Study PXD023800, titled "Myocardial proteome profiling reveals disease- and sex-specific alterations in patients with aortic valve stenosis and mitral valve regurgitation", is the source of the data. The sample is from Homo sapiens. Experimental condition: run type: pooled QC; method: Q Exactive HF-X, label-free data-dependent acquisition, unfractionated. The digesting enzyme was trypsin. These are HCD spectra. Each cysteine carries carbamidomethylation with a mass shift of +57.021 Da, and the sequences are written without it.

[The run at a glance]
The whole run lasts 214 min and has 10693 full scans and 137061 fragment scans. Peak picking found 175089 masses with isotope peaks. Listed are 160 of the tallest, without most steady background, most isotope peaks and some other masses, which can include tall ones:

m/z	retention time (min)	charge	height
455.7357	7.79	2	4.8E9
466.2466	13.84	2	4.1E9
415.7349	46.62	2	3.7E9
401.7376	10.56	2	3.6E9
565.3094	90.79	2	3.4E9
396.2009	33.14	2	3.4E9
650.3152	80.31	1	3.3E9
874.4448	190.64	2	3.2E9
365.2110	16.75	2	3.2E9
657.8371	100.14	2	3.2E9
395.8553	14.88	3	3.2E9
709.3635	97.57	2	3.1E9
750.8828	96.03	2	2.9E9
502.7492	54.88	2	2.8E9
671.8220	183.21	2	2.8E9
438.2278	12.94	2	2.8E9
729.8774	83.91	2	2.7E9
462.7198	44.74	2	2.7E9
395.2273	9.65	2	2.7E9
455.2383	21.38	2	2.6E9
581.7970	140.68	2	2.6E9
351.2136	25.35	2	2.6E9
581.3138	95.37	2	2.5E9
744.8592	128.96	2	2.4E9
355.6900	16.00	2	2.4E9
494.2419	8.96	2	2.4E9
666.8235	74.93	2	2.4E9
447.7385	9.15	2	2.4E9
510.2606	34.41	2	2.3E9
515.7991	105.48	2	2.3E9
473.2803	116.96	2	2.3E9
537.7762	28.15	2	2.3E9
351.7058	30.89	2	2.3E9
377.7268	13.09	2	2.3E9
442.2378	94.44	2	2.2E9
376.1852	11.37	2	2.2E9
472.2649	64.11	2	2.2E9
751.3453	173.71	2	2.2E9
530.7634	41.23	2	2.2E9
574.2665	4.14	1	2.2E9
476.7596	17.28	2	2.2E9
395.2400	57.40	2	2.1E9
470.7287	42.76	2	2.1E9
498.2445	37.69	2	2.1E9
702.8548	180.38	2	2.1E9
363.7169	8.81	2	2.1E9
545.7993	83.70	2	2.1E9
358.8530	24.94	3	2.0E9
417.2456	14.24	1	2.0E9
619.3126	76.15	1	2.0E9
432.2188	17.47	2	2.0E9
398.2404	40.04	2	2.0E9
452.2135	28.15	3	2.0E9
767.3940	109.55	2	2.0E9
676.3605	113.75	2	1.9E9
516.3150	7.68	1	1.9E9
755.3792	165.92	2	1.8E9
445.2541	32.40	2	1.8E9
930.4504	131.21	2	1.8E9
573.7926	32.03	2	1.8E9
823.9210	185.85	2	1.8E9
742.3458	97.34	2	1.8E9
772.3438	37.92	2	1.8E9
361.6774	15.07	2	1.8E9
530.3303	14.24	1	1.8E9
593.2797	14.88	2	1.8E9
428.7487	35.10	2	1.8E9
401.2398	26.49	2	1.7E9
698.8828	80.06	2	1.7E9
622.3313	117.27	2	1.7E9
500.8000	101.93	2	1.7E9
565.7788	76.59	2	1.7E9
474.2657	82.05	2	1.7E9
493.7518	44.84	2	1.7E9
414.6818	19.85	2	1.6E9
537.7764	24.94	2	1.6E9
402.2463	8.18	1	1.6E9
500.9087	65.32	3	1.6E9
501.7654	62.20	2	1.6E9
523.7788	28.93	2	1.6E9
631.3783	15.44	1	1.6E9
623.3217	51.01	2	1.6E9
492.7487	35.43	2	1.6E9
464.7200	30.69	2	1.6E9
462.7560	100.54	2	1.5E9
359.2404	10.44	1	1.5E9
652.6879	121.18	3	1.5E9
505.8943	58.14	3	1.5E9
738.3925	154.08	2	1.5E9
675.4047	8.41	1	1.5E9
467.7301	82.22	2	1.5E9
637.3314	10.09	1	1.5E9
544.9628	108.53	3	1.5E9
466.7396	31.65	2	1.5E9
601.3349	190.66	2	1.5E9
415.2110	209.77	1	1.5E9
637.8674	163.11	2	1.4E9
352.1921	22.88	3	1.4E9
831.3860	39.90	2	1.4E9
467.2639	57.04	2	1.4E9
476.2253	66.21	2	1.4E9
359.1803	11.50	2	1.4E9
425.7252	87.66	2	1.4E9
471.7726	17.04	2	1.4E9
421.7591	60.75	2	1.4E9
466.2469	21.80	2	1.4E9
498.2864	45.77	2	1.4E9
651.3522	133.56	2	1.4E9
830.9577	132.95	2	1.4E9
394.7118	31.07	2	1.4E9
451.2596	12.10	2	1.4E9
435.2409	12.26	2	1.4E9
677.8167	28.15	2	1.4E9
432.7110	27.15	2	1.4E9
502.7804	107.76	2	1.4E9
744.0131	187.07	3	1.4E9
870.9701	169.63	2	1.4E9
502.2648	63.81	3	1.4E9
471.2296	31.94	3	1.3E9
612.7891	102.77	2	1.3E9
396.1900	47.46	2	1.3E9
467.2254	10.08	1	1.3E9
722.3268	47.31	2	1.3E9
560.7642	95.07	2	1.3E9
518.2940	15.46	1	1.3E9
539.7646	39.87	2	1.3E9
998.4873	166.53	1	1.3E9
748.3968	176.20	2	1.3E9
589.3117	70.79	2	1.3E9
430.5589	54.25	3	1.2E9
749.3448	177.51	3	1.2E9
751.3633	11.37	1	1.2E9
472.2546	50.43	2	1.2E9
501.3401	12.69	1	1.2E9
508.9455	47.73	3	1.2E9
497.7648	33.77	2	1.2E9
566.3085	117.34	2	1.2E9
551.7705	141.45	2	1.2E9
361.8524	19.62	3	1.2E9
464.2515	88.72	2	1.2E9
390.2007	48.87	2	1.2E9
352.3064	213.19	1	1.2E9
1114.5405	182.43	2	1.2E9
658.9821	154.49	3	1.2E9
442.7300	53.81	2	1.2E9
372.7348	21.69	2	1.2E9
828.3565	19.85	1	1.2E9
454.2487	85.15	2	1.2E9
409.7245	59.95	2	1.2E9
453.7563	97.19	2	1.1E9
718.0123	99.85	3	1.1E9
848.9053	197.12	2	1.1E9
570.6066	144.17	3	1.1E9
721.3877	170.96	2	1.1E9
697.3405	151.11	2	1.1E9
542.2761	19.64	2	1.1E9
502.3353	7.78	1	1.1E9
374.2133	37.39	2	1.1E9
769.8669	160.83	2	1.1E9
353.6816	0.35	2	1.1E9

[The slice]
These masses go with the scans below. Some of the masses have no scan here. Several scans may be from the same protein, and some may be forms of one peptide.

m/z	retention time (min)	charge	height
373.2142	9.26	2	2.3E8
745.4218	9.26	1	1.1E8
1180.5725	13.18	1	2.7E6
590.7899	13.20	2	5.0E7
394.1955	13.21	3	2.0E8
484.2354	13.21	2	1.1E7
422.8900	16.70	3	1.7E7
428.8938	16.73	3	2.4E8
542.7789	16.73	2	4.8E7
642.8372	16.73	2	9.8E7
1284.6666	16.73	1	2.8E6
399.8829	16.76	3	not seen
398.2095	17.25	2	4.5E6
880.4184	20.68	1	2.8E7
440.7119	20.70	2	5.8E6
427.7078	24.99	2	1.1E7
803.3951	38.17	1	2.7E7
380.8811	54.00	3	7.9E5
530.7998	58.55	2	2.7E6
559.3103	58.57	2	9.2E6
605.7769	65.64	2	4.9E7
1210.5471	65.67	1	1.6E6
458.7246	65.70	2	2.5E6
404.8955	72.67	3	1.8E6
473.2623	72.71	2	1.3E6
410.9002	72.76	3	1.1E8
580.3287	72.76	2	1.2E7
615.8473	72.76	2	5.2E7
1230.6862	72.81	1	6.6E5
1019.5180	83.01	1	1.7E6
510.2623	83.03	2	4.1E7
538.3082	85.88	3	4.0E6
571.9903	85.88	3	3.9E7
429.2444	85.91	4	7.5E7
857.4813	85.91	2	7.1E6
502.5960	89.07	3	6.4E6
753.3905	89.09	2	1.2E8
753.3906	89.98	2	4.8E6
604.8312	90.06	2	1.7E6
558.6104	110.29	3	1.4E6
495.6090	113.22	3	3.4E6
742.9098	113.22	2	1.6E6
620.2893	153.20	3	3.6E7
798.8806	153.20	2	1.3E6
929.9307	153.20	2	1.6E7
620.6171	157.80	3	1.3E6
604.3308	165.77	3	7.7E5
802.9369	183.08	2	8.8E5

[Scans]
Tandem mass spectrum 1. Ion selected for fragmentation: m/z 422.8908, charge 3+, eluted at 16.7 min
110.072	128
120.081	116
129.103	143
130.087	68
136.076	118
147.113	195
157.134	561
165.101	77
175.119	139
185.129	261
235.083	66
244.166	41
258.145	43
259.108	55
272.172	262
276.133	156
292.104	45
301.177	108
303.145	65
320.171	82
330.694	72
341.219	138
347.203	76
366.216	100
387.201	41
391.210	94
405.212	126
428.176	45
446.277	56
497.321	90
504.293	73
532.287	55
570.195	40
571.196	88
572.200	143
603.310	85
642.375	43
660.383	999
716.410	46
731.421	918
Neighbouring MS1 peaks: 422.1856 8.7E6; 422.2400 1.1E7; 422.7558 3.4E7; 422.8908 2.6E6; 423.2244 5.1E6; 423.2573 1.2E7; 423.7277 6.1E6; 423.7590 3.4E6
Marked peaks:
175.119 y1+
110.072 immonium H
165.101 y3-H2O++
347.203 y3+
446.277 y4+
Match: SLTAT[-18.0106]GGNHVTAR 15%; alternatively SLT[-18.0106]ATGGNHVTAR 10%; alternatively S[-18.0106]LTATGGNHVTAR 10%; alternatively AGLYMKMEPVK 5%
Protein: Filamin-C (FLNC, Q14315), if the peptide is right

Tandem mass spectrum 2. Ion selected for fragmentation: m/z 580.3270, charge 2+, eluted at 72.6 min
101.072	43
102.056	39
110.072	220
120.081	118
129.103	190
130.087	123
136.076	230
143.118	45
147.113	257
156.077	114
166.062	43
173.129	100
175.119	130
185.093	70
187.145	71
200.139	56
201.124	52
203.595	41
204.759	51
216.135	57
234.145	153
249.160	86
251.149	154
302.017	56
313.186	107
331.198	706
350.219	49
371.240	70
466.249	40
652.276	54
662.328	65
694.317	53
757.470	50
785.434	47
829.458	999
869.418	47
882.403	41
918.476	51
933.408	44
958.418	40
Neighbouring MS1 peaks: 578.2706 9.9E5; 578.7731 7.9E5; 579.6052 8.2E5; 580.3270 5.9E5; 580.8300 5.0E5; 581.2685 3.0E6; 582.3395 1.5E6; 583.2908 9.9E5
Marked peaks:
829.458 b7+
331.198 y3+
147.113 y1+
129.103 y1-H2O+
234.145 y2+
130.087 y1-NH3+
120.081 immonium F
313.186 y3-H2O+
187.145 a2+
371.240 b3+
185.093 int(PS)
216.135 y2-H2O+
Match: TIRPVFDPSK 80%
Protein: Filamin-C (FLNC, Q14315), if the peptide is right

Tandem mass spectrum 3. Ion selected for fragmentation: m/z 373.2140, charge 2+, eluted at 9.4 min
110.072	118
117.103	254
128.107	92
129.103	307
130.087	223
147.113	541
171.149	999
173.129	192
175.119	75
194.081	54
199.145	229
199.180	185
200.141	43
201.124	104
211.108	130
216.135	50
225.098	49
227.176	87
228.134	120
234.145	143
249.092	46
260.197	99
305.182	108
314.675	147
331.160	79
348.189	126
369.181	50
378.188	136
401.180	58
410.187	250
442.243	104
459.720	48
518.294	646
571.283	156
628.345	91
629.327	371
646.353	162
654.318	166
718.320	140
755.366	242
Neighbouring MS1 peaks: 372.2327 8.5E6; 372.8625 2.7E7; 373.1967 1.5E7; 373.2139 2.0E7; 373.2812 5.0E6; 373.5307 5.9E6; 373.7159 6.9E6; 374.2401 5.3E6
Marked peaks:
518.294 y5+
147.113 y1+
629.327 y6-NH3+
129.103 y1-H2O+
130.087 y1-NH3+
646.353 y6+
314.675 y6-H2O++
234.145 y2+
211.108 b2-NH3+
348.189 y3+
228.134 b2+
628.345 y6-H2O+
331.160 y3-NH3+
216.135 y2-H2O+
200.141 a2+
Match: VQGLNSK 99%
Protein: Filamin-C (FLNC, Q14315)
Further peaks fit a co-eluting peptide: VVVTM[+15.9949]EHSAK/3 at m/z 372.86, with b2+ 199.145, y3+ 305.182, y4+ 442.243, y5+ 571.283, y6+ 718.320

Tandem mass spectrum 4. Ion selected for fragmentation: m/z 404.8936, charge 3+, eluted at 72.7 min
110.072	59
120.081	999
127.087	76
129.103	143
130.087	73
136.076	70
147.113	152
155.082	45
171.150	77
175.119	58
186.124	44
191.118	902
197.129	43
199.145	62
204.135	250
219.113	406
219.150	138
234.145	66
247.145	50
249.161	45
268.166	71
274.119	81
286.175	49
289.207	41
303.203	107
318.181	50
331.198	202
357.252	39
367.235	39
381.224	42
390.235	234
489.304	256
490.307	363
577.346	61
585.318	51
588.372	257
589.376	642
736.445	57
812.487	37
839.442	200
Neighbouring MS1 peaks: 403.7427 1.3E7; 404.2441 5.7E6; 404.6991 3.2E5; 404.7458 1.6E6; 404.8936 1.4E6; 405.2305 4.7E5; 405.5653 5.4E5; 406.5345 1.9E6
Marked peaks:
120.081 immonium F
331.198 y3+
147.113 y1+
129.103 y1-H2O+
127.087 a2+
130.087 y1-NH3+
268.166 b3+
234.145 y2+
155.082 b2+
Match: AT[-18.0106]IRPVFDPSK 20%; alternatively ATIRPVFD[-18.0106]PSK 15%
Too few site-determining ions to place the modification firmly.
Protein: Filamin-C (FLNC, Q14315), if the peptide is right

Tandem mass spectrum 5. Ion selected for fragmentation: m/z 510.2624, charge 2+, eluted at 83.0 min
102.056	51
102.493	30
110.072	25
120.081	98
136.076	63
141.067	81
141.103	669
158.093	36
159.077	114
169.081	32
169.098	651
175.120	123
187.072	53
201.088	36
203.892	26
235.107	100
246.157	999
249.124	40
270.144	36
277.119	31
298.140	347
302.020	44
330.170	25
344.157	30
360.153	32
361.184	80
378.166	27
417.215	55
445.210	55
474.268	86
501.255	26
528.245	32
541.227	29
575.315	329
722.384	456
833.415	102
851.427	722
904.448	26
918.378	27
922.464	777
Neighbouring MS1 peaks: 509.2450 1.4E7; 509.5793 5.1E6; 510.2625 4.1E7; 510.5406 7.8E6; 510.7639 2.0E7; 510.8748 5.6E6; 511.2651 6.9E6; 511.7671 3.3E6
Marked peaks:
246.157 y2+
922.464 y8+
851.427 y7+
141.103 a2+
169.098 b2+
722.384 y6+
298.140 b3+
575.315 y5+
175.120 y1+
159.077 int(DA-CO)
833.415 y7-H2O+
120.081 immonium F
474.268 y4+
361.184 y3+
417.215 y7-H2O++
445.210 b4+
187.072 int(DA)
102.056 immonium E
249.124 int(FT)
270.144 a3+
158.093 y1-NH3+
201.088 int(AE)
528.245 b5-H2O+
360.153 int(EFT-H2O)
277.119 int(EF)
344.157 y3-NH3+
378.166 int(EFT)
904.448 y8-H2O+
501.255 precursor-H2O++
Match: PAEFTIDAR 99%
Protein: Filamin-C (FLNC, Q14315)

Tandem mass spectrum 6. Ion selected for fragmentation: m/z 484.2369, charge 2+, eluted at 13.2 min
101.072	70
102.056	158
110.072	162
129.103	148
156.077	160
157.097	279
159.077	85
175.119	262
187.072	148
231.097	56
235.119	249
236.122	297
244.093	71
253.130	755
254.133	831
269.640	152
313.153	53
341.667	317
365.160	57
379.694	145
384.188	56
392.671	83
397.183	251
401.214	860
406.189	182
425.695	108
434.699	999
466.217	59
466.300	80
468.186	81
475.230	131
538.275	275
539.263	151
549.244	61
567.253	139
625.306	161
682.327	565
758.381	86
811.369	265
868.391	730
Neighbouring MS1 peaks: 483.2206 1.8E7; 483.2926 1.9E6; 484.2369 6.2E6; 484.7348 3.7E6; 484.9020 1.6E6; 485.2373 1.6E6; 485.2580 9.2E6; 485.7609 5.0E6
Marked peaks:
434.699 y8++
401.214 y3+
868.391 y8+
682.327 y6+
341.667 y6++
157.097 b2+
538.275 y4+
811.369 y7+
175.119 y1+
235.119 int(HP)
406.189 y7++
110.072 immonium H
625.306 y5+
102.056 immonium E
269.640 y4++
129.103 a2+
187.072 int(GE)
567.253 b6+
475.230 precursor-H2O++
425.695 y8-H2O++
159.077 int(GE-CO)
244.093 int(GEG)
549.244 b6-H2O+
384.188 y3-NH3+
313.153 y5++
Match: VGEGSHPER 90%
Protein: Filamin-C (FLNC, Q14315)

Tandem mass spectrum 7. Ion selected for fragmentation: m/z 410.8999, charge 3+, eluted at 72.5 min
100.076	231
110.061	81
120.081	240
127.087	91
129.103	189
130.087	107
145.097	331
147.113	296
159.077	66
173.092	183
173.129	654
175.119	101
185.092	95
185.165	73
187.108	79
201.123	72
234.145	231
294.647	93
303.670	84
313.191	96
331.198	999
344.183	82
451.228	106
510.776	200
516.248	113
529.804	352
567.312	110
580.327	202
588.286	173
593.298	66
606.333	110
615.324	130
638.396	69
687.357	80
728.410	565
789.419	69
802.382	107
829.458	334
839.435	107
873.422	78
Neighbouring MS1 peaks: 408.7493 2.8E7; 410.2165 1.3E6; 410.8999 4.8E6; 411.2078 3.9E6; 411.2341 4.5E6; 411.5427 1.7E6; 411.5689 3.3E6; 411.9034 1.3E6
Marked peaks:
331.198 y3+
529.804 y9++
145.097 a2+
147.113 y1+
120.081 immonium F
234.145 y2+
580.327 y10++
129.103 y1-H2O+
173.092 b2+
130.087 y1-NH3+
313.191 y3-H2O+
185.092 int(PS)
789.419 y7+
638.396 b6+
593.298 y5+
Match: ATIRPVFDPSK 99%
Protein: Filamin-C (FLNC, Q14315)

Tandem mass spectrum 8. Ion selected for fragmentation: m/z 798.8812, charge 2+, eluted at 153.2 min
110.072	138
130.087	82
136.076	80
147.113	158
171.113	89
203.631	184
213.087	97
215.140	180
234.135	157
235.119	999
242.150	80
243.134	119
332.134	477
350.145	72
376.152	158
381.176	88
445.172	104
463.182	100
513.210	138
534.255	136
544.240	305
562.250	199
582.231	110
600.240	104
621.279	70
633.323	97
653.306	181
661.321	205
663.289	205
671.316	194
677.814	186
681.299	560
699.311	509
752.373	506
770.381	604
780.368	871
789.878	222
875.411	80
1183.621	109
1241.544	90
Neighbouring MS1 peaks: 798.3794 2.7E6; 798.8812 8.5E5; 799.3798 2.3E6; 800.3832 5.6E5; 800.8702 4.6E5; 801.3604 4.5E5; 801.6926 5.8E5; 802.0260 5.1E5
Marked peaks:
544.240 b9++
789.878 precursor-H2O++
677.814 y11++
215.140 a2+
147.113 y1+
110.072 immonium H
243.134 b2+
1241.544 y10+
130.087 y1-NH3+
875.411 y7+
136.076 immonium Y
621.279 y10++
Match: EIIDNHDYSYTVK 75%
Protein: Filamin-C (FLNC, Q14315), if the peptide is right

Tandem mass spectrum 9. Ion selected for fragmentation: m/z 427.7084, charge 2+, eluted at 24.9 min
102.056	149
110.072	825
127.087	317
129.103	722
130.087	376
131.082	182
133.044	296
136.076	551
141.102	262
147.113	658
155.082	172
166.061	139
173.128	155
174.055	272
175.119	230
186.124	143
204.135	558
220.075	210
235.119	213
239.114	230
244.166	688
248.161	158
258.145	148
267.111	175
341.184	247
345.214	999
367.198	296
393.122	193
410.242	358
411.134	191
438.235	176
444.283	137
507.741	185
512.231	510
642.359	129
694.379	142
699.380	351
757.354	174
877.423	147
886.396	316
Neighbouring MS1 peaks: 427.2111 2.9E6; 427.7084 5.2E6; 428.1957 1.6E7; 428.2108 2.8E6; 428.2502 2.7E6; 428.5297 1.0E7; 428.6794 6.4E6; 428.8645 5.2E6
Marked peaks:
345.214 y3+
129.103 y1-H2O+
147.113 y1+
136.076 immonium Y
130.087 y1-NH3+
133.044 a1+
220.075 a2+
393.122 b3-H2O+
411.134 b3+
248.161 y2+
694.379 y6+
444.283 y4+
Match: CSYVPTK 99%
Protein: Filamin-C (FLNC, Q14315)

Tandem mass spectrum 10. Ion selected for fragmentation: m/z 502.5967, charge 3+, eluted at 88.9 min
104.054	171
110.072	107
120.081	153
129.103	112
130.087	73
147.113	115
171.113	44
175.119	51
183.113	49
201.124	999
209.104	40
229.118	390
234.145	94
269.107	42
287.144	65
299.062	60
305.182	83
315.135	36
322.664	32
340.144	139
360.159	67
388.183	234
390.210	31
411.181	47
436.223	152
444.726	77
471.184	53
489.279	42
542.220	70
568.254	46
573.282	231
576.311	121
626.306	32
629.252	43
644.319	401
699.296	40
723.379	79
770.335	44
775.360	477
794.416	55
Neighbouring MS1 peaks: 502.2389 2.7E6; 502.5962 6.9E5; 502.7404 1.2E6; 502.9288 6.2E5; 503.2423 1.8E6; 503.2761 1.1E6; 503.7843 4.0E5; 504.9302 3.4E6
Marked peaks:
120.081 immonium F
576.311 y5+
723.379 y6+
794.416 y7+
175.119 y1+
171.113 b2+
489.279 y4+
390.210 y3+
Match: VAVGQEQAFSVNTR 90%
Protein: Filamin-C (FLNC, Q14315)

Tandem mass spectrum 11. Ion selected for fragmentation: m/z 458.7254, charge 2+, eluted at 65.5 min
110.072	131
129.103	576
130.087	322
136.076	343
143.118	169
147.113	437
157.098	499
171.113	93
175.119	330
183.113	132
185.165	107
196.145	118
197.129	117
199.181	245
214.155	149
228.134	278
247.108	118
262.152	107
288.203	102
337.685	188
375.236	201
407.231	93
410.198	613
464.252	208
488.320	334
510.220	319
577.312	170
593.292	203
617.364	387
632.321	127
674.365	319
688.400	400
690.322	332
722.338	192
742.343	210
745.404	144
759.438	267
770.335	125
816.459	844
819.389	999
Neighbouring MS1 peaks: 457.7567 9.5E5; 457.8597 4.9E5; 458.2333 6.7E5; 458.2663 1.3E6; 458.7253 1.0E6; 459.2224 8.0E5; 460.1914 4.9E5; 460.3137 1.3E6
Marked peaks:
819.389 y7+
410.198 y7++
129.103 y1-H2O+
147.113 y1+
136.076 immonium Y
130.087 y1-NH3+
510.220 b5+
742.343 a7+
464.252 y4+
593.292 y5+
722.338 y6+
770.335 b7+
407.231 y3+
Match: PPEEGPYK 99%
Protein: Filamin-C (FLNC, Q14315)

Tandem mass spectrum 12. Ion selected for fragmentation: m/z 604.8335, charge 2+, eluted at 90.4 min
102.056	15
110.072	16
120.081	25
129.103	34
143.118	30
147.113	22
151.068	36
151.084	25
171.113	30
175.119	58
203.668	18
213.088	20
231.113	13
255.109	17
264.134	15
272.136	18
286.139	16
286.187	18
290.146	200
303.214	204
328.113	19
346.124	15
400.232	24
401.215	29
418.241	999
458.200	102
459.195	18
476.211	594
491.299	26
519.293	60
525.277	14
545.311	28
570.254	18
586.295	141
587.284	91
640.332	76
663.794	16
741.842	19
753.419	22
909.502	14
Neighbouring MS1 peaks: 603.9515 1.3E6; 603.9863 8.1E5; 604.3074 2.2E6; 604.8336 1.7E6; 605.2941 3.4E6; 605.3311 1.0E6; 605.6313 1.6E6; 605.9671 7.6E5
Marked peaks:
640.332 y6+
129.103 y1-H2O+
143.118 a2+
171.113 b2+
147.113 y1+
753.419 y7+
102.056 immonium E
909.502 y9+
Match: AVEGVLPPDPSK 55%
Protein: Filamin-C (FLNC, Q14315), if the peptide is right

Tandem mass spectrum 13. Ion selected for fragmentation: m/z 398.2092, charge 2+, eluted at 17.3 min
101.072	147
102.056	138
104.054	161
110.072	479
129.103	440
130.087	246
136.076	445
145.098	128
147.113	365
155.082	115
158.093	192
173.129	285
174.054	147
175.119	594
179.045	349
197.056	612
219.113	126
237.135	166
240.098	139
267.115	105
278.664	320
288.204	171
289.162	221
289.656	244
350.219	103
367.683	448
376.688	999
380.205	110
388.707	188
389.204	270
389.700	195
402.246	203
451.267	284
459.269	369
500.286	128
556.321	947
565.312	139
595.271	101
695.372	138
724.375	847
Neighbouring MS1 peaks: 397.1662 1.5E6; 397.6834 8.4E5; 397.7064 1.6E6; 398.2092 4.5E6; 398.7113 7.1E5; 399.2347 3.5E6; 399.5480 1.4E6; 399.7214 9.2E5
Marked peaks:
556.321 y5+
724.375 y7+
175.119 y1+
459.269 y4+
278.664 y5++
389.204 precursor-H2O++
289.162 y2+
402.246 y3+
389.700 precursor-NH3++
158.093 y1-NH3+
240.098 b3+
155.082 a2+
Match: AE[-18.0106]GPGLNR 85%
Protein: Filamin-C (FLNC, Q14315)

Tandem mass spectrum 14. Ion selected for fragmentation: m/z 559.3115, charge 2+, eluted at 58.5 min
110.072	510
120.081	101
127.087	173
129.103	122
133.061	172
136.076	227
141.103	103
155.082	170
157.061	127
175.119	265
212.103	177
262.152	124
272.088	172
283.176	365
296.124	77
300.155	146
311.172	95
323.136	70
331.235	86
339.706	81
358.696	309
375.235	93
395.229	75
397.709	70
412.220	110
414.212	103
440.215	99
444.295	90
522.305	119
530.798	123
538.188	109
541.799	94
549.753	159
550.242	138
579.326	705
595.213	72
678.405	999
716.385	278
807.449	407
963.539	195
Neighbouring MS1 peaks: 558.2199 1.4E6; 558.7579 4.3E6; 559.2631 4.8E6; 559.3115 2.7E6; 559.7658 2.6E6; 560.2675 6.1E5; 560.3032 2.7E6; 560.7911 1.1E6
Marked peaks:
678.405 y6+
110.072 immonium H
807.449 y7+
283.176 a4+
175.119 y1+
963.539 y9+
212.103 b3+
127.087 a2+
155.082 b2+
530.798 y10++
412.220 a5+
440.215 b5+
311.172 b4+
444.295 y4+
339.706 y6++
Match: GPGVEPHGVLR 99%
Protein: Filamin-C (FLNC, Q14315)

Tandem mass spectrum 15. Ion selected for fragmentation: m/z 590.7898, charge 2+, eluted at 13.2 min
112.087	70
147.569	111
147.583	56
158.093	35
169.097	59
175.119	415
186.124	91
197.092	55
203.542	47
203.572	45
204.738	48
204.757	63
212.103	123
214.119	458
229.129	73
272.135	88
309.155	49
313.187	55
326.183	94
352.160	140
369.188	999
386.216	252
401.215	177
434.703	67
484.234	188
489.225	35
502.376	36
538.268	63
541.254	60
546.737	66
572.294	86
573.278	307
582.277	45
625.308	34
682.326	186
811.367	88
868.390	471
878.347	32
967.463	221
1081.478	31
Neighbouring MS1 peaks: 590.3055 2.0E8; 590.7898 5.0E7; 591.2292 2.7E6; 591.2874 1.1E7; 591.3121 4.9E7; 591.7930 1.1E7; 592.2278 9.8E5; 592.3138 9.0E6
Relative to scan 6, this peptide measures about 213.11 Da heavier. The two peak together, so the shorter may have broken off the longer in the ion source. Shared peaks include scan 6's y1+, y3+, y4+, y5+, y6+, y7+, y8+ and y8++.
Marked peaks:
868.390 y8+
214.119 b2+
175.119 y1+
967.463 y9+
484.234 y9++
682.326 y6+
401.215 y3+
186.124 a2+
811.367 y7+
112.087 immonium R-NH3
434.703 y8++
538.268 y4+
541.254 y10++
313.187 b3+
197.092 b2-NH3+
582.277 precursor-NH3++
158.093 y1-NH3+
625.308 y5+
Match: VNVGEGSHPER 99%
Protein: Filamin-C (FLNC, Q14315)

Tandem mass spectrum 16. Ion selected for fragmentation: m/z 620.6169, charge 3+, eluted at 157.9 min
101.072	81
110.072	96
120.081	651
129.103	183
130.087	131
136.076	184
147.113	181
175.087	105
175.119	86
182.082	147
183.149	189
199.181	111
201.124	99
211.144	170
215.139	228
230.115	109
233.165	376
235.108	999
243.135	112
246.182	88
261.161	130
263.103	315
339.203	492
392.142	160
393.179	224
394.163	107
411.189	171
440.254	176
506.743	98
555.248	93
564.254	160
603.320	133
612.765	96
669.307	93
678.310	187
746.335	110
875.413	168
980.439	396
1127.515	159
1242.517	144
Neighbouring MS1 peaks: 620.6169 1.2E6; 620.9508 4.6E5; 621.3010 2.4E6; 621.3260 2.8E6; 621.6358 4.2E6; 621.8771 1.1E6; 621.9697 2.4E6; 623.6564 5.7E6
Marked peaks:
235.108 a2+
120.081 immonium F
263.103 b2+
215.139 int(EI-CO)
678.310 y11++
136.076 immonium Y
129.103 y1-H2O+
147.113 y1+
875.413 y7+
564.254 y9++
392.142 b3+
1127.515 y9+
1242.517 y10+
130.087 y1-NH3+
243.135 int(EI)
201.124 int(TV)
506.743 y8++
612.765 y10-H2O++
110.072 immonium H
669.307 y11-H2O++
555.248 y9-H2O++
246.182 y2+
Match: DFEIIDN[+0.9840]HDYSYTVK 99%
Protein: Filamin-C (FLNC, Q14315)

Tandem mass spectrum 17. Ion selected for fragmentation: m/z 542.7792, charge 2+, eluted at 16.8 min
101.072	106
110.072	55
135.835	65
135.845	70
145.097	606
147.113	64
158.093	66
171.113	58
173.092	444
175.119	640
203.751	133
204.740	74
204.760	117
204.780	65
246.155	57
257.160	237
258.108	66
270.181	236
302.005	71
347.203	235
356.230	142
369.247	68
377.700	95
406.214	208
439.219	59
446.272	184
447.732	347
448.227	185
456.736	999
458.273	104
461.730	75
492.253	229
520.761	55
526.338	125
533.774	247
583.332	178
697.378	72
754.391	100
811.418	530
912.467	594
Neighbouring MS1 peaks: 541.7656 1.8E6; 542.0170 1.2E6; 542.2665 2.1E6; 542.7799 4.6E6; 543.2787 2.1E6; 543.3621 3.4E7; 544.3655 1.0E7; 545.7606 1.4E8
Marked peaks:
456.736 y9++
175.119 y1+
145.097 a2+
912.467 y9+
811.418 y8+
173.092 b2+
447.732 y9-H2O++
533.774 precursor-H2O++
347.203 y3+
492.253 y10++
406.214 y8++
448.227 y9-NH3++
446.272 y4+
583.332 y5+
754.391 y7+
377.700 y7++
697.378 y6+
158.093 y1-NH3+
246.155 y2+
110.072 immonium H
Match: TATGGNHVTAR 99%
Protein: Filamin-C (FLNC, Q14315)

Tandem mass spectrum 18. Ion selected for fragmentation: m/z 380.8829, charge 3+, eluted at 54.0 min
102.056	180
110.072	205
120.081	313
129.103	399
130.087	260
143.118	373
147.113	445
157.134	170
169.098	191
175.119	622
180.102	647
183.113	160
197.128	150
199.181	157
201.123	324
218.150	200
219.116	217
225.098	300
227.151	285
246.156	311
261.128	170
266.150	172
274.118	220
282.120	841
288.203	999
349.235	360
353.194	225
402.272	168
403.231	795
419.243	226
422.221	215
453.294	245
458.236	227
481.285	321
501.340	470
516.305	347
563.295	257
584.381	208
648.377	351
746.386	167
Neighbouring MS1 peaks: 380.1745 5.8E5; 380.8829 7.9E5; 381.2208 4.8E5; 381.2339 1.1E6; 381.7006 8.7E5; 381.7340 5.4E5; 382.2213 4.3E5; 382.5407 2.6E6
Marked peaks:
175.119 y1+
481.285 b5+
120.081 immonium F
563.295 y5+
453.294 a5+
419.243 y3+
353.194 b8-NH3++
Match: GGRPIPGSPFR 60%
Protein: Filamin-C (FLNC, Q14315), if the peptide is right

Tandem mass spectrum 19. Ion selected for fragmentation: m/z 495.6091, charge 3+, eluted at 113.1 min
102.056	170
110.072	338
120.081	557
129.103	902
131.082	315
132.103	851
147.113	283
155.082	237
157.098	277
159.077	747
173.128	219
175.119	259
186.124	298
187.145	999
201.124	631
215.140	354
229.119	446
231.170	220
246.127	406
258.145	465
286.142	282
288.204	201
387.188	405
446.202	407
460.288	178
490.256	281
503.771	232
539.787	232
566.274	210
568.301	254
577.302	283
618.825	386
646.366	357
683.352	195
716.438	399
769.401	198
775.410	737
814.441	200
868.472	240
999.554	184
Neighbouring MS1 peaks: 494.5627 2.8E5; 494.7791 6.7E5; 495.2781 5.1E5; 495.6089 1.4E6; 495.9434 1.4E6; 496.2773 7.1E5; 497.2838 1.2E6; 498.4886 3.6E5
Marked peaks:
132.103 y1+
159.077 b2+
120.081 immonium F
258.145 b3+
387.188 b4+
618.825 b12-H2O++
110.072 immonium H
131.082 a2+
577.302 b11++
286.142 int(GVE)
568.301 b11-H2O++
503.771 b10++
231.170 y2+
814.441 y7+
683.352 int(PTHFTV)
999.554 y9+
102.056 immonium E
Match: TGVEVGKPTHFTVL 99%
Protein: Filamin-C (FLNC, Q14315)

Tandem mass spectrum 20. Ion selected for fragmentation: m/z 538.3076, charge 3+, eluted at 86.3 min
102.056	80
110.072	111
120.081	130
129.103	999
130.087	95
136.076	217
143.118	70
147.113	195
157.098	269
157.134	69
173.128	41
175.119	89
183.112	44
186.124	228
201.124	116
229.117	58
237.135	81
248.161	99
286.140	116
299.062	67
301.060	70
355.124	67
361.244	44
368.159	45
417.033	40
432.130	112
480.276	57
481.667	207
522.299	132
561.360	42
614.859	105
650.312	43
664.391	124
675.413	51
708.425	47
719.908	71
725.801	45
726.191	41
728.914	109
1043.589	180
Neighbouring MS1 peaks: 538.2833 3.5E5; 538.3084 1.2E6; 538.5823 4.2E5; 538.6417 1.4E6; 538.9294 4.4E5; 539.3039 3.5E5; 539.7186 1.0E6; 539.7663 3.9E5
Marked peaks:
129.103 a2+
157.098 b2+
186.124 int(GK)
147.113 y1+
1043.589 y9+
522.299 y9++
120.081 immonium F
664.391 y12++
201.124 int(TV)
286.140 b3+
110.072 immonium H
728.914 y13++
614.859 y11++
248.161 y2+
130.087 y1-NH3+
102.056 immonium E
719.908 y13-H2O++
229.117 int(VE)
708.425 y6+
183.112 int(TV-H2O)
361.244 y3+
561.360 y5+
173.128 int(TV-CO)
Match: GVEVGKPTHFTVLTK 99%
Protein: Filamin-C (FLNC, Q14315)

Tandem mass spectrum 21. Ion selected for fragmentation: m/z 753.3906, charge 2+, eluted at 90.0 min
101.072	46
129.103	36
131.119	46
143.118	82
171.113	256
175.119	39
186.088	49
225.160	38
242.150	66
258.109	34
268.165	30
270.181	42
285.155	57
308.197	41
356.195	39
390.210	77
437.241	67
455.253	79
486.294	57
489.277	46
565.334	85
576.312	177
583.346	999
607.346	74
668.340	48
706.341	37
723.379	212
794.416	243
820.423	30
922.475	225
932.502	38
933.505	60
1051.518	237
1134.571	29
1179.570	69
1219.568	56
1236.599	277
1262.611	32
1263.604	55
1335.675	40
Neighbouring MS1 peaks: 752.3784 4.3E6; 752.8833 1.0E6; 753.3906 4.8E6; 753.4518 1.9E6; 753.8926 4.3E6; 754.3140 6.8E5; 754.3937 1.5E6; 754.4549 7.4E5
Same neutral mass as scan 10, in a different charge state. The peaks in common include that scan's b2+, y1+, y3+, y4+, y5+, y6+ and y7+.
Marked peaks:
1236.599 y11+
171.113 b2+
794.416 y7+
1051.518 y9+
922.475 y8+
723.379 y6+
576.312 y5+
143.118 a2+
390.210 y3+
1179.570 y10+
285.155 int(VGQ)
1219.568 y11-NH3+
186.088 int(GQ)
668.340 y12++
101.072 immonium Q
489.277 y4+
270.181 b3+
1335.675 y12+
356.195 int(AVGQ)
175.119 y1+
258.109 int(QE)
Match: VAVGQEQAFSVNTR 99%
Protein: Filamin-C (FLNC, Q14315)

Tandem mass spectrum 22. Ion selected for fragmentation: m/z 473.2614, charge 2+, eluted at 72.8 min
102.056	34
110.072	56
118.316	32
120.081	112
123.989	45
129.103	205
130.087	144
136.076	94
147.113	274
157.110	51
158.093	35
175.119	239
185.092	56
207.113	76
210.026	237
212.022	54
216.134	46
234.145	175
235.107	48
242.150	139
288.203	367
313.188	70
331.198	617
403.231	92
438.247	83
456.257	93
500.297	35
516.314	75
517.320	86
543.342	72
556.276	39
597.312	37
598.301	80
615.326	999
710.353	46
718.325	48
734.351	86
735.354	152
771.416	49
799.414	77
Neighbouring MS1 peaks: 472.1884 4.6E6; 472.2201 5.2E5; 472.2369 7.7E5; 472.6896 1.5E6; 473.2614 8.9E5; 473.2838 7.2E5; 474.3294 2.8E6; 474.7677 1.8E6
Compared with scan 7, the neutral mass is about 285.17 Da lighter. Recurring here: that scan's y1+, y2+ and y3+.
Marked peaks:
615.326 b5+
331.198 y3+
147.113 y1+
129.103 y1-H2O+
234.145 y2+
130.087 y1-NH3+
120.081 immonium F
598.301 b5-NH3+
799.414 b7+
313.188 y3-H2O+
185.092 int(PS)
771.416 a7+
216.134 y2-H2O+
556.276 int(PVFDP)
597.312 b5-H2O+
500.297 b4+
Match: RPVFDPSK 99%
Protein: Filamin-C (FLNC, Q14315)

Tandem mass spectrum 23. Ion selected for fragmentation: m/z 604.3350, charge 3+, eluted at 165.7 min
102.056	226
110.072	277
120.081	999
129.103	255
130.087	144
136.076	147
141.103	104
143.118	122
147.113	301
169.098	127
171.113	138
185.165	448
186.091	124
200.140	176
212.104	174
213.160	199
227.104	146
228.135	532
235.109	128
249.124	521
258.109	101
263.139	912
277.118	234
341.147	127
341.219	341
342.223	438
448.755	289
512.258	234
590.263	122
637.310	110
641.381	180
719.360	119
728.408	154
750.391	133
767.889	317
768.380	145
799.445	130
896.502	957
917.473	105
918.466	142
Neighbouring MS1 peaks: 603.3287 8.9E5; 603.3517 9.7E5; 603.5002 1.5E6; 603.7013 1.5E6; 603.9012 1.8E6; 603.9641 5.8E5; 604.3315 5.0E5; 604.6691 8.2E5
Marked peaks:
120.081 immonium F
896.502 y8+
185.165 a2+
342.223 b3-H2O+
767.889 b14-NH3++
147.113 y1+
448.755 y8++
110.072 immonium H
129.103 y1-H2O+
102.056 immonium E
213.160 b2+
641.381 y5+
728.408 y6+
130.087 y1-NH3+
799.445 y7+
169.098 int(PA)
637.310 int(PASPFH)
141.103 int(PA-CO)
258.109 int(QE)
Match: VLFANQEIPASPFHIK 90%
Protein: Filamin-C (FLNC, Q14315)

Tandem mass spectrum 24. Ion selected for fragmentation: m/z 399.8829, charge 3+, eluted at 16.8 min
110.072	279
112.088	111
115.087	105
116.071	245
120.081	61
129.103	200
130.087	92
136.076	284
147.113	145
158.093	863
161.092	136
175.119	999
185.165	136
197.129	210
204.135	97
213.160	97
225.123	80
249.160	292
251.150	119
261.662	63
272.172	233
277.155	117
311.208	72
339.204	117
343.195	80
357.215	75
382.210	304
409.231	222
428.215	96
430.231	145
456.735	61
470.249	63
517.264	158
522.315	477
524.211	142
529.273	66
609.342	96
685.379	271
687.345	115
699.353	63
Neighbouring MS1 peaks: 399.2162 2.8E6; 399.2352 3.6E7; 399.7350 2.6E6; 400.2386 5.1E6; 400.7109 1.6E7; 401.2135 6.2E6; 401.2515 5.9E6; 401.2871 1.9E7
Marked peaks:
175.119 y1+
158.093 y1-NH3+
110.072 immonium H
197.129 b2-H2O+
112.088 immonium R-NH3
456.735 y9++
Match: LTATGGNHVTAR 40%
Protein: Filamin-C (FLNC, Q14315), if the peptide is right

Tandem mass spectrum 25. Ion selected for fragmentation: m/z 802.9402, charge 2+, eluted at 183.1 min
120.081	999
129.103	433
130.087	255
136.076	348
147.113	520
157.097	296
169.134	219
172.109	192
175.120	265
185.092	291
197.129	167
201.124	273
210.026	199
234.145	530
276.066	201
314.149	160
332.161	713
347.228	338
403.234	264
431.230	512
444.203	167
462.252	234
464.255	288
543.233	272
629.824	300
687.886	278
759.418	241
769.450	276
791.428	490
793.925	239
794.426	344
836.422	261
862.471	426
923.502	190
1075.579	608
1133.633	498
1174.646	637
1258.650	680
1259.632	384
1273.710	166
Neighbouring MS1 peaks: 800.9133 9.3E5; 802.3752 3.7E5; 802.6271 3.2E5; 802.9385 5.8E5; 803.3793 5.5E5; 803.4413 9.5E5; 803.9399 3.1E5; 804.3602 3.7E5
Marked peaks: none
Match: not identified

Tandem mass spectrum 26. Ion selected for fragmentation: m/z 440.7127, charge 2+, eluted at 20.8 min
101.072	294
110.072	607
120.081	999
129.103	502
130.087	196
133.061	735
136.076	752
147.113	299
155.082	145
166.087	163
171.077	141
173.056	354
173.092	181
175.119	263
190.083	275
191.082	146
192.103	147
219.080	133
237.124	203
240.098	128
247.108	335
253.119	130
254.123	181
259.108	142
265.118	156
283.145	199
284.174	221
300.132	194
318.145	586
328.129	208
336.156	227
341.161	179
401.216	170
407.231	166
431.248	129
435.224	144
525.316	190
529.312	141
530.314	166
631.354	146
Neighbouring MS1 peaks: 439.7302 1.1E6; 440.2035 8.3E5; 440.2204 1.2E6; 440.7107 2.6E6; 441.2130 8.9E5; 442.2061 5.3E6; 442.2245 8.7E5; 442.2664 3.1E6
Marked peaks:
136.076 immonium Y
133.061 y1+
318.145 y3+
173.056 y2-NH3+
247.108 b2-H2O+
101.072 immonium Q
190.083 y2+
336.156 b3+
237.124 a2+
300.132 y3-H2O+
407.231 a4+
265.118 b2+
435.224 b4+
Match: YTAVQQGN 99%
Protein: Filamin-C (FLNC, Q14315)

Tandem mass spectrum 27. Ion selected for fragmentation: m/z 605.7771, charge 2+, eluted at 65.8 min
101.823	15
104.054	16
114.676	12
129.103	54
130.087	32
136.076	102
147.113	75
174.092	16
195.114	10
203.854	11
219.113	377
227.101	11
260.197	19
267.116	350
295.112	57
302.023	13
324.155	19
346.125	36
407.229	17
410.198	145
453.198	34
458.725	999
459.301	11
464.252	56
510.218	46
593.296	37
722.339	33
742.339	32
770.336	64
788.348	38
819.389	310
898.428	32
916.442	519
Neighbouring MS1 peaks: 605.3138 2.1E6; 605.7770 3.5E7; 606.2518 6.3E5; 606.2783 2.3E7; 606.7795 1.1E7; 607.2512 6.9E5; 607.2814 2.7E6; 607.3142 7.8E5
Relative to scan 11, this peptide measures about 294.10 Da heavier. Shared peaks include scan 11's y1+, y3+, y4+, y5+, y6+, y7+ and y7++.
Marked peaks:
458.725 y8++
916.442 y8+
267.116 a2+
819.389 y7+
410.198 y7++
136.076 immonium Y
147.113 y1+
295.112 b2+
464.252 y4+
129.103 y1-H2O+
510.218 int(PPEEG)
593.296 y5+
453.198 int(PPEE)
722.339 y6+
898.428 y8-H2O+
130.087 y1-NH3+
324.155 int(PPE)
407.229 y3+
104.054 immonium M
227.101 int(PE)
195.114 int(PP)
Match: YMPPEEGPYK 99%
Protein: Filamin-C (FLNC, Q14315)

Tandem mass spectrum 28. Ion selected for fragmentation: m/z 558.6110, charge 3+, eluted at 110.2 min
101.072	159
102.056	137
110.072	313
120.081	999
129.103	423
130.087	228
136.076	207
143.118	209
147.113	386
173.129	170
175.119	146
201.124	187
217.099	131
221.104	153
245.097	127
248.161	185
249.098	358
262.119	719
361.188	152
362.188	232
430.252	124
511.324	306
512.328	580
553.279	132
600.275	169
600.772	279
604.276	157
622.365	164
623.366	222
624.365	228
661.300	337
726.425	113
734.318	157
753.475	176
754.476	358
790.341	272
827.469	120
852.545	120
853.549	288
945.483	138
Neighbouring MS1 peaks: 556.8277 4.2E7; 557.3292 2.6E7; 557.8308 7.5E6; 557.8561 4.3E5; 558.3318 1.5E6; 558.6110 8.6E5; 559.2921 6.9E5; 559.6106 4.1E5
Marked peaks:
129.103 y1-H2O+
147.113 y1+
661.300 y6+
790.341 y7+
130.087 y1-NH3+
201.124 y2-NH3+
101.072 a2+
604.276 y5+
102.056 immonium E
553.279 b8-H2O+
Match: GAGTGGLGLTVEGPCEAK 60%
Protein: Filamin-C (FLNC, Q14315) (or a close relative), if the peptide is right

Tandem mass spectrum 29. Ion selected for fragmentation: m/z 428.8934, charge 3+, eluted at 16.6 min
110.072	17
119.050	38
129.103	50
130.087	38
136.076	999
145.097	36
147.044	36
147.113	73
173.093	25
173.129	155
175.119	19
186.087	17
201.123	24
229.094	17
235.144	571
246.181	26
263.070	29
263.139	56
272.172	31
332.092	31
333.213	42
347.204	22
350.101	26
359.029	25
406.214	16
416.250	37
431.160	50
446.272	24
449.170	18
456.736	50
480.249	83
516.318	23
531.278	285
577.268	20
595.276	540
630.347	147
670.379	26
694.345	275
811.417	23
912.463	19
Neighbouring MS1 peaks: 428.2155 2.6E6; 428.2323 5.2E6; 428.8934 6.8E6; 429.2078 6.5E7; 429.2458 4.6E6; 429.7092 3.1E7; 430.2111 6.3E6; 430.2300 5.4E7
Relative to scan 17, the neutral mass is about 200.11 Da heavier. The two peak together, so the shorter may have broken off the longer in the ion source. The peaks in common include that scan's y1+, y3+, y4+, y8+, y8++, y9+ and y9++.
Marked peaks:
531.278 b6+
173.129 a2+
456.736 y9++
446.272 y4+
201.123 b2+
811.417 y8+
347.204 y3+
175.119 y1+
912.463 y9+
110.072 immonium H
406.214 y8++
Match: SLTATGGNHVTAR 99%
Protein: Filamin-C (FLNC, Q14315)

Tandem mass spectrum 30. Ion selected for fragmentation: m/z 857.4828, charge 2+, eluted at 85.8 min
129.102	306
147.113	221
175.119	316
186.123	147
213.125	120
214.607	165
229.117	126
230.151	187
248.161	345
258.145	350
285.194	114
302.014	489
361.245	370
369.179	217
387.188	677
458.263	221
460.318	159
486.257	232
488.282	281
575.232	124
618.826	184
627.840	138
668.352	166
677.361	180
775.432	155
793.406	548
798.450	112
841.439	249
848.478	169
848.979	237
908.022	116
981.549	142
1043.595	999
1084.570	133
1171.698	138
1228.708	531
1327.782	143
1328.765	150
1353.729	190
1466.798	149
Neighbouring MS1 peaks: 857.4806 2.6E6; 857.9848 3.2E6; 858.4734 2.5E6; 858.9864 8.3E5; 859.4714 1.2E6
Compared with scan 20, this peptide measures about 101.05 Da heavier. The two peak together, so the shorter may have broken off the longer in the ion source. Recurring here: that scan's y1+, y2+, y3+ and y9+. Shifted by that mass: that scan's b2+ to 258.145 (b3+ here), b3+ to 387.188 (b4+ here).
Marked peaks:
1043.595 y9+
387.188 b4+
1228.708 y11+
361.245 y3+
258.145 b3+
248.161 y2+
129.102 y1-H2O+
848.979 precursor-NH3++
486.257 b5+
458.263 a5+
147.113 y1+
369.179 b4-H2O+
1353.729 b13+
230.151 a3+
618.826 b12-H2O++
677.361 b13++
848.478 precursor-H2O++
668.352 b13-H2O++
460.318 y4+
775.432 b15-H2O++
1466.798 b14+
186.123 int(GK)
1327.782 y12+
1171.698 y10+
229.117 int(VE)
285.194 int(VGK)
798.450 y15-NH3++
Match: TGVEVGKPTHFTVLTK 99%
Protein: Filamin-C (FLNC, Q14315)

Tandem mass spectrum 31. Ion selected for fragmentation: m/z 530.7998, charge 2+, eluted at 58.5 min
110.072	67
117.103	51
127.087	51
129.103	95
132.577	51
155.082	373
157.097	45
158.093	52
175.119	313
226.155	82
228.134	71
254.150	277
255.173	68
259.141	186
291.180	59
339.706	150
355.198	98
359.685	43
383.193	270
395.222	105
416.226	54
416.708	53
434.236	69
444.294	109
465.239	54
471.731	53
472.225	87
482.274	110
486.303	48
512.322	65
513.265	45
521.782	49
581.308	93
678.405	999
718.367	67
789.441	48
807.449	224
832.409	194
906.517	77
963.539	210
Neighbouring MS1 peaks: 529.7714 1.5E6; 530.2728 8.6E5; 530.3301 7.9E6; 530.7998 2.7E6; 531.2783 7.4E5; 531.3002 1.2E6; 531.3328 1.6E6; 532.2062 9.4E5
Against scan 14, the neutral mass is about 57.02 Da lighter. Recurring here: that scan's y1+, y4+, y6+, y6++, y7+ and y9+. Moved by the same mass: scan 14's b3+ to 155.082 (b2+ here), b4+ to 254.150 (b3+ here), b5+ to 383.193 (b4+ here).
Marked peaks:
678.405 y6+
155.082 b2+
175.119 y1+
254.150 b3+
383.193 b4+
807.449 y7+
963.539 y9+
339.706 y6++
482.274 y9++
444.294 y4+
395.222 y7-H2O++
355.198 a4+
129.103 int(GV-CO)
226.155 a3+
906.517 y8+
110.072 immonium H
291.180 y5++
158.093 y1-NH3+
127.087 a2+
789.441 y7-H2O+
157.097 int(GV)
Match: PGVEPHGVLR 99%
Protein: Filamin-C (FLNC, Q14315)

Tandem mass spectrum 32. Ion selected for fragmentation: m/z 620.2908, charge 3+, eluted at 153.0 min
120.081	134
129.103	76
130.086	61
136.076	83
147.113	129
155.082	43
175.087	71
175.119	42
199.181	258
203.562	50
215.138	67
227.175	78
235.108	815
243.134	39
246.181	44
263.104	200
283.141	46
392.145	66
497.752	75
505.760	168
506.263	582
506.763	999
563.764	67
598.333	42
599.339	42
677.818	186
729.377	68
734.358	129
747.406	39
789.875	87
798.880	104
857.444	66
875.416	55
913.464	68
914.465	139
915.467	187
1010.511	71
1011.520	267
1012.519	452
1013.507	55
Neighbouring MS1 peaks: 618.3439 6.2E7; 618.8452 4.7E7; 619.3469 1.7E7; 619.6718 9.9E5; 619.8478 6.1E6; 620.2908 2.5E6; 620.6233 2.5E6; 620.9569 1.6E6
Against scan 16, this peptide measures about 0.98 Da lighter. The peaks in common include that scan's b2+, b3+, y1+, y2+ and y7+. Shifted by that mass, divided by the ion's charge: that scan's y9++ to 563.764, y11++ to 677.818.
Marked peaks:
235.108 a2+
263.104 b2+
677.818 y11++
120.081 immonium F
147.113 y1+
734.358 y12++
798.880 y13++
789.875 y13-H2O++
136.076 immonium Y
129.103 y1-H2O+
563.764 y9++
392.145 b3+
130.086 y1-NH3+
875.416 y7+
246.181 y2+
Match: DFEIIDNHDYSYTVK 99%
Protein: Filamin-C (FLNC, Q14315)

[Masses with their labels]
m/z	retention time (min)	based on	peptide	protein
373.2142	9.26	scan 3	VQGLNSK	FLNC
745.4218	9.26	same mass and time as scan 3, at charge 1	VQGLNSK	FLNC
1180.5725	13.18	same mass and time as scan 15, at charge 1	VNVGEGSHPER	FLNC
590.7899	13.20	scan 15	VNVGEGSHPER	FLNC
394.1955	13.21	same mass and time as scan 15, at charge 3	VNVGEGSHPER	FLNC
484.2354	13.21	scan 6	VGEGSHPER	FLNC
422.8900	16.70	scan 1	SLTAT[-18.0106]GGNHVTAR (only a guess)	FLNC, if the peptide is right
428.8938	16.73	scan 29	SLTATGGNHVTAR	FLNC
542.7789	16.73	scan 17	TATGGNHVTAR	FLNC
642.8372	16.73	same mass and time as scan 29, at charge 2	SLTATGGNHVTAR	FLNC
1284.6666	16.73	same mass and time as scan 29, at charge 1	SLTATGGNHVTAR	FLNC
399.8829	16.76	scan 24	LTATGGNHVTAR (only a guess)	FLNC, if the peptide is right
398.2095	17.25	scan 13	AE[-18.0106]GPGLNR	FLNC
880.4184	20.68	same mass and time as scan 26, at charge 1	YTAVQQGN	FLNC
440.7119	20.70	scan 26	YTAVQQGN	FLNC
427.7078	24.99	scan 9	CSYVPTK	FLNC
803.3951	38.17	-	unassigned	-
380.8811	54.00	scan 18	GGRPIPGSPFR (uncertain)	FLNC, if the peptide is right
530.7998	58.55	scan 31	PGVEPHGVLR	FLNC
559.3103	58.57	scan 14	GPGVEPHGVLR	FLNC
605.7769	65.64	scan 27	YMPPEEGPYK	FLNC
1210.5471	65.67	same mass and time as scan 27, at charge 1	YMPPEEGPYK	FLNC
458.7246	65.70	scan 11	PPEEGPYK	FLNC
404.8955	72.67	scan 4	AT[-18.0106]IRPVFDPSK (only a guess)	FLNC, if the peptide is right
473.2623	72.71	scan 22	RPVFDPSK	FLNC
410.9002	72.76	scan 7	ATIRPVFDPSK	FLNC
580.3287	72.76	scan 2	TIRPVFDPSK (uncertain)	FLNC, if the peptide is right
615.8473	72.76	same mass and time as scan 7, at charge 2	ATIRPVFDPSK	FLNC
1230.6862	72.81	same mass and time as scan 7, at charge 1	ATIRPVFDPSK	FLNC
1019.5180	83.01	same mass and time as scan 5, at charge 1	PAEFTIDAR	FLNC
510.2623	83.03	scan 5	PAEFTIDAR	FLNC
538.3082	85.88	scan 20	GVEVGKPTHFTVLTK	FLNC
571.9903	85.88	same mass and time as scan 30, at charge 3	TGVEVGKPTHFTVLTK	FLNC
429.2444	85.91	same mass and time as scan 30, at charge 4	TGVEVGKPTHFTVLTK	FLNC
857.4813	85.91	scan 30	TGVEVGKPTHFTVLTK	FLNC
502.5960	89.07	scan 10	VAVGQEQAFSVNTR	FLNC
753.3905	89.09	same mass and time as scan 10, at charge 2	VAVGQEQAFSVNTR	FLNC
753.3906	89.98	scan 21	VAVGQEQAFSVNTR	FLNC
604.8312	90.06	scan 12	AVEGVLPPDPSK (uncertain)	FLNC, if the peptide is right
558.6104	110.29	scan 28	GAGTGGLGLTVEGPCEAK (uncertain)	FLNC (or a close relative), if the peptide is right
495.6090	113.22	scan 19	TGVEVGKPTHFTVL	FLNC
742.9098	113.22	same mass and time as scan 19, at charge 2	TGVEVGKPTHFTVL	FLNC
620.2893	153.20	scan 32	DFEIIDNHDYSYTVK	FLNC
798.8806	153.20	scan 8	EIIDNHDYSYTVK (uncertain)	FLNC, if the peptide is right
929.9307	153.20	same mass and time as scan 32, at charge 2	DFEIIDNHDYSYTVK	FLNC
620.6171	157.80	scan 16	DFEIIDN[+0.9840]HDYSYTVK	FLNC
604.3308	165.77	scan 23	VLFANQEIPASPFHIK	FLNC
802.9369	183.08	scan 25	unassigned	-

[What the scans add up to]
- Scans 3, 5, 6, 7, 9, 10, 11, 13, 14, 15, 16, 17, 19, 20, 21, 22, 23, 26, 27, 29, 30, 31 and 32: 21 peptides of Filamin-C (FLNC, Q14315). These scans cover residues 687-695, 728-734, 756-766, 845-860, 872-895, 917-939, 971-991, 1028-1037, 1147-1157, 1257-1267 and 1279-1291 of its 2725 residues. Scans 1, 2, 4, 8, 12, 18, 24 and 28 may belong here too.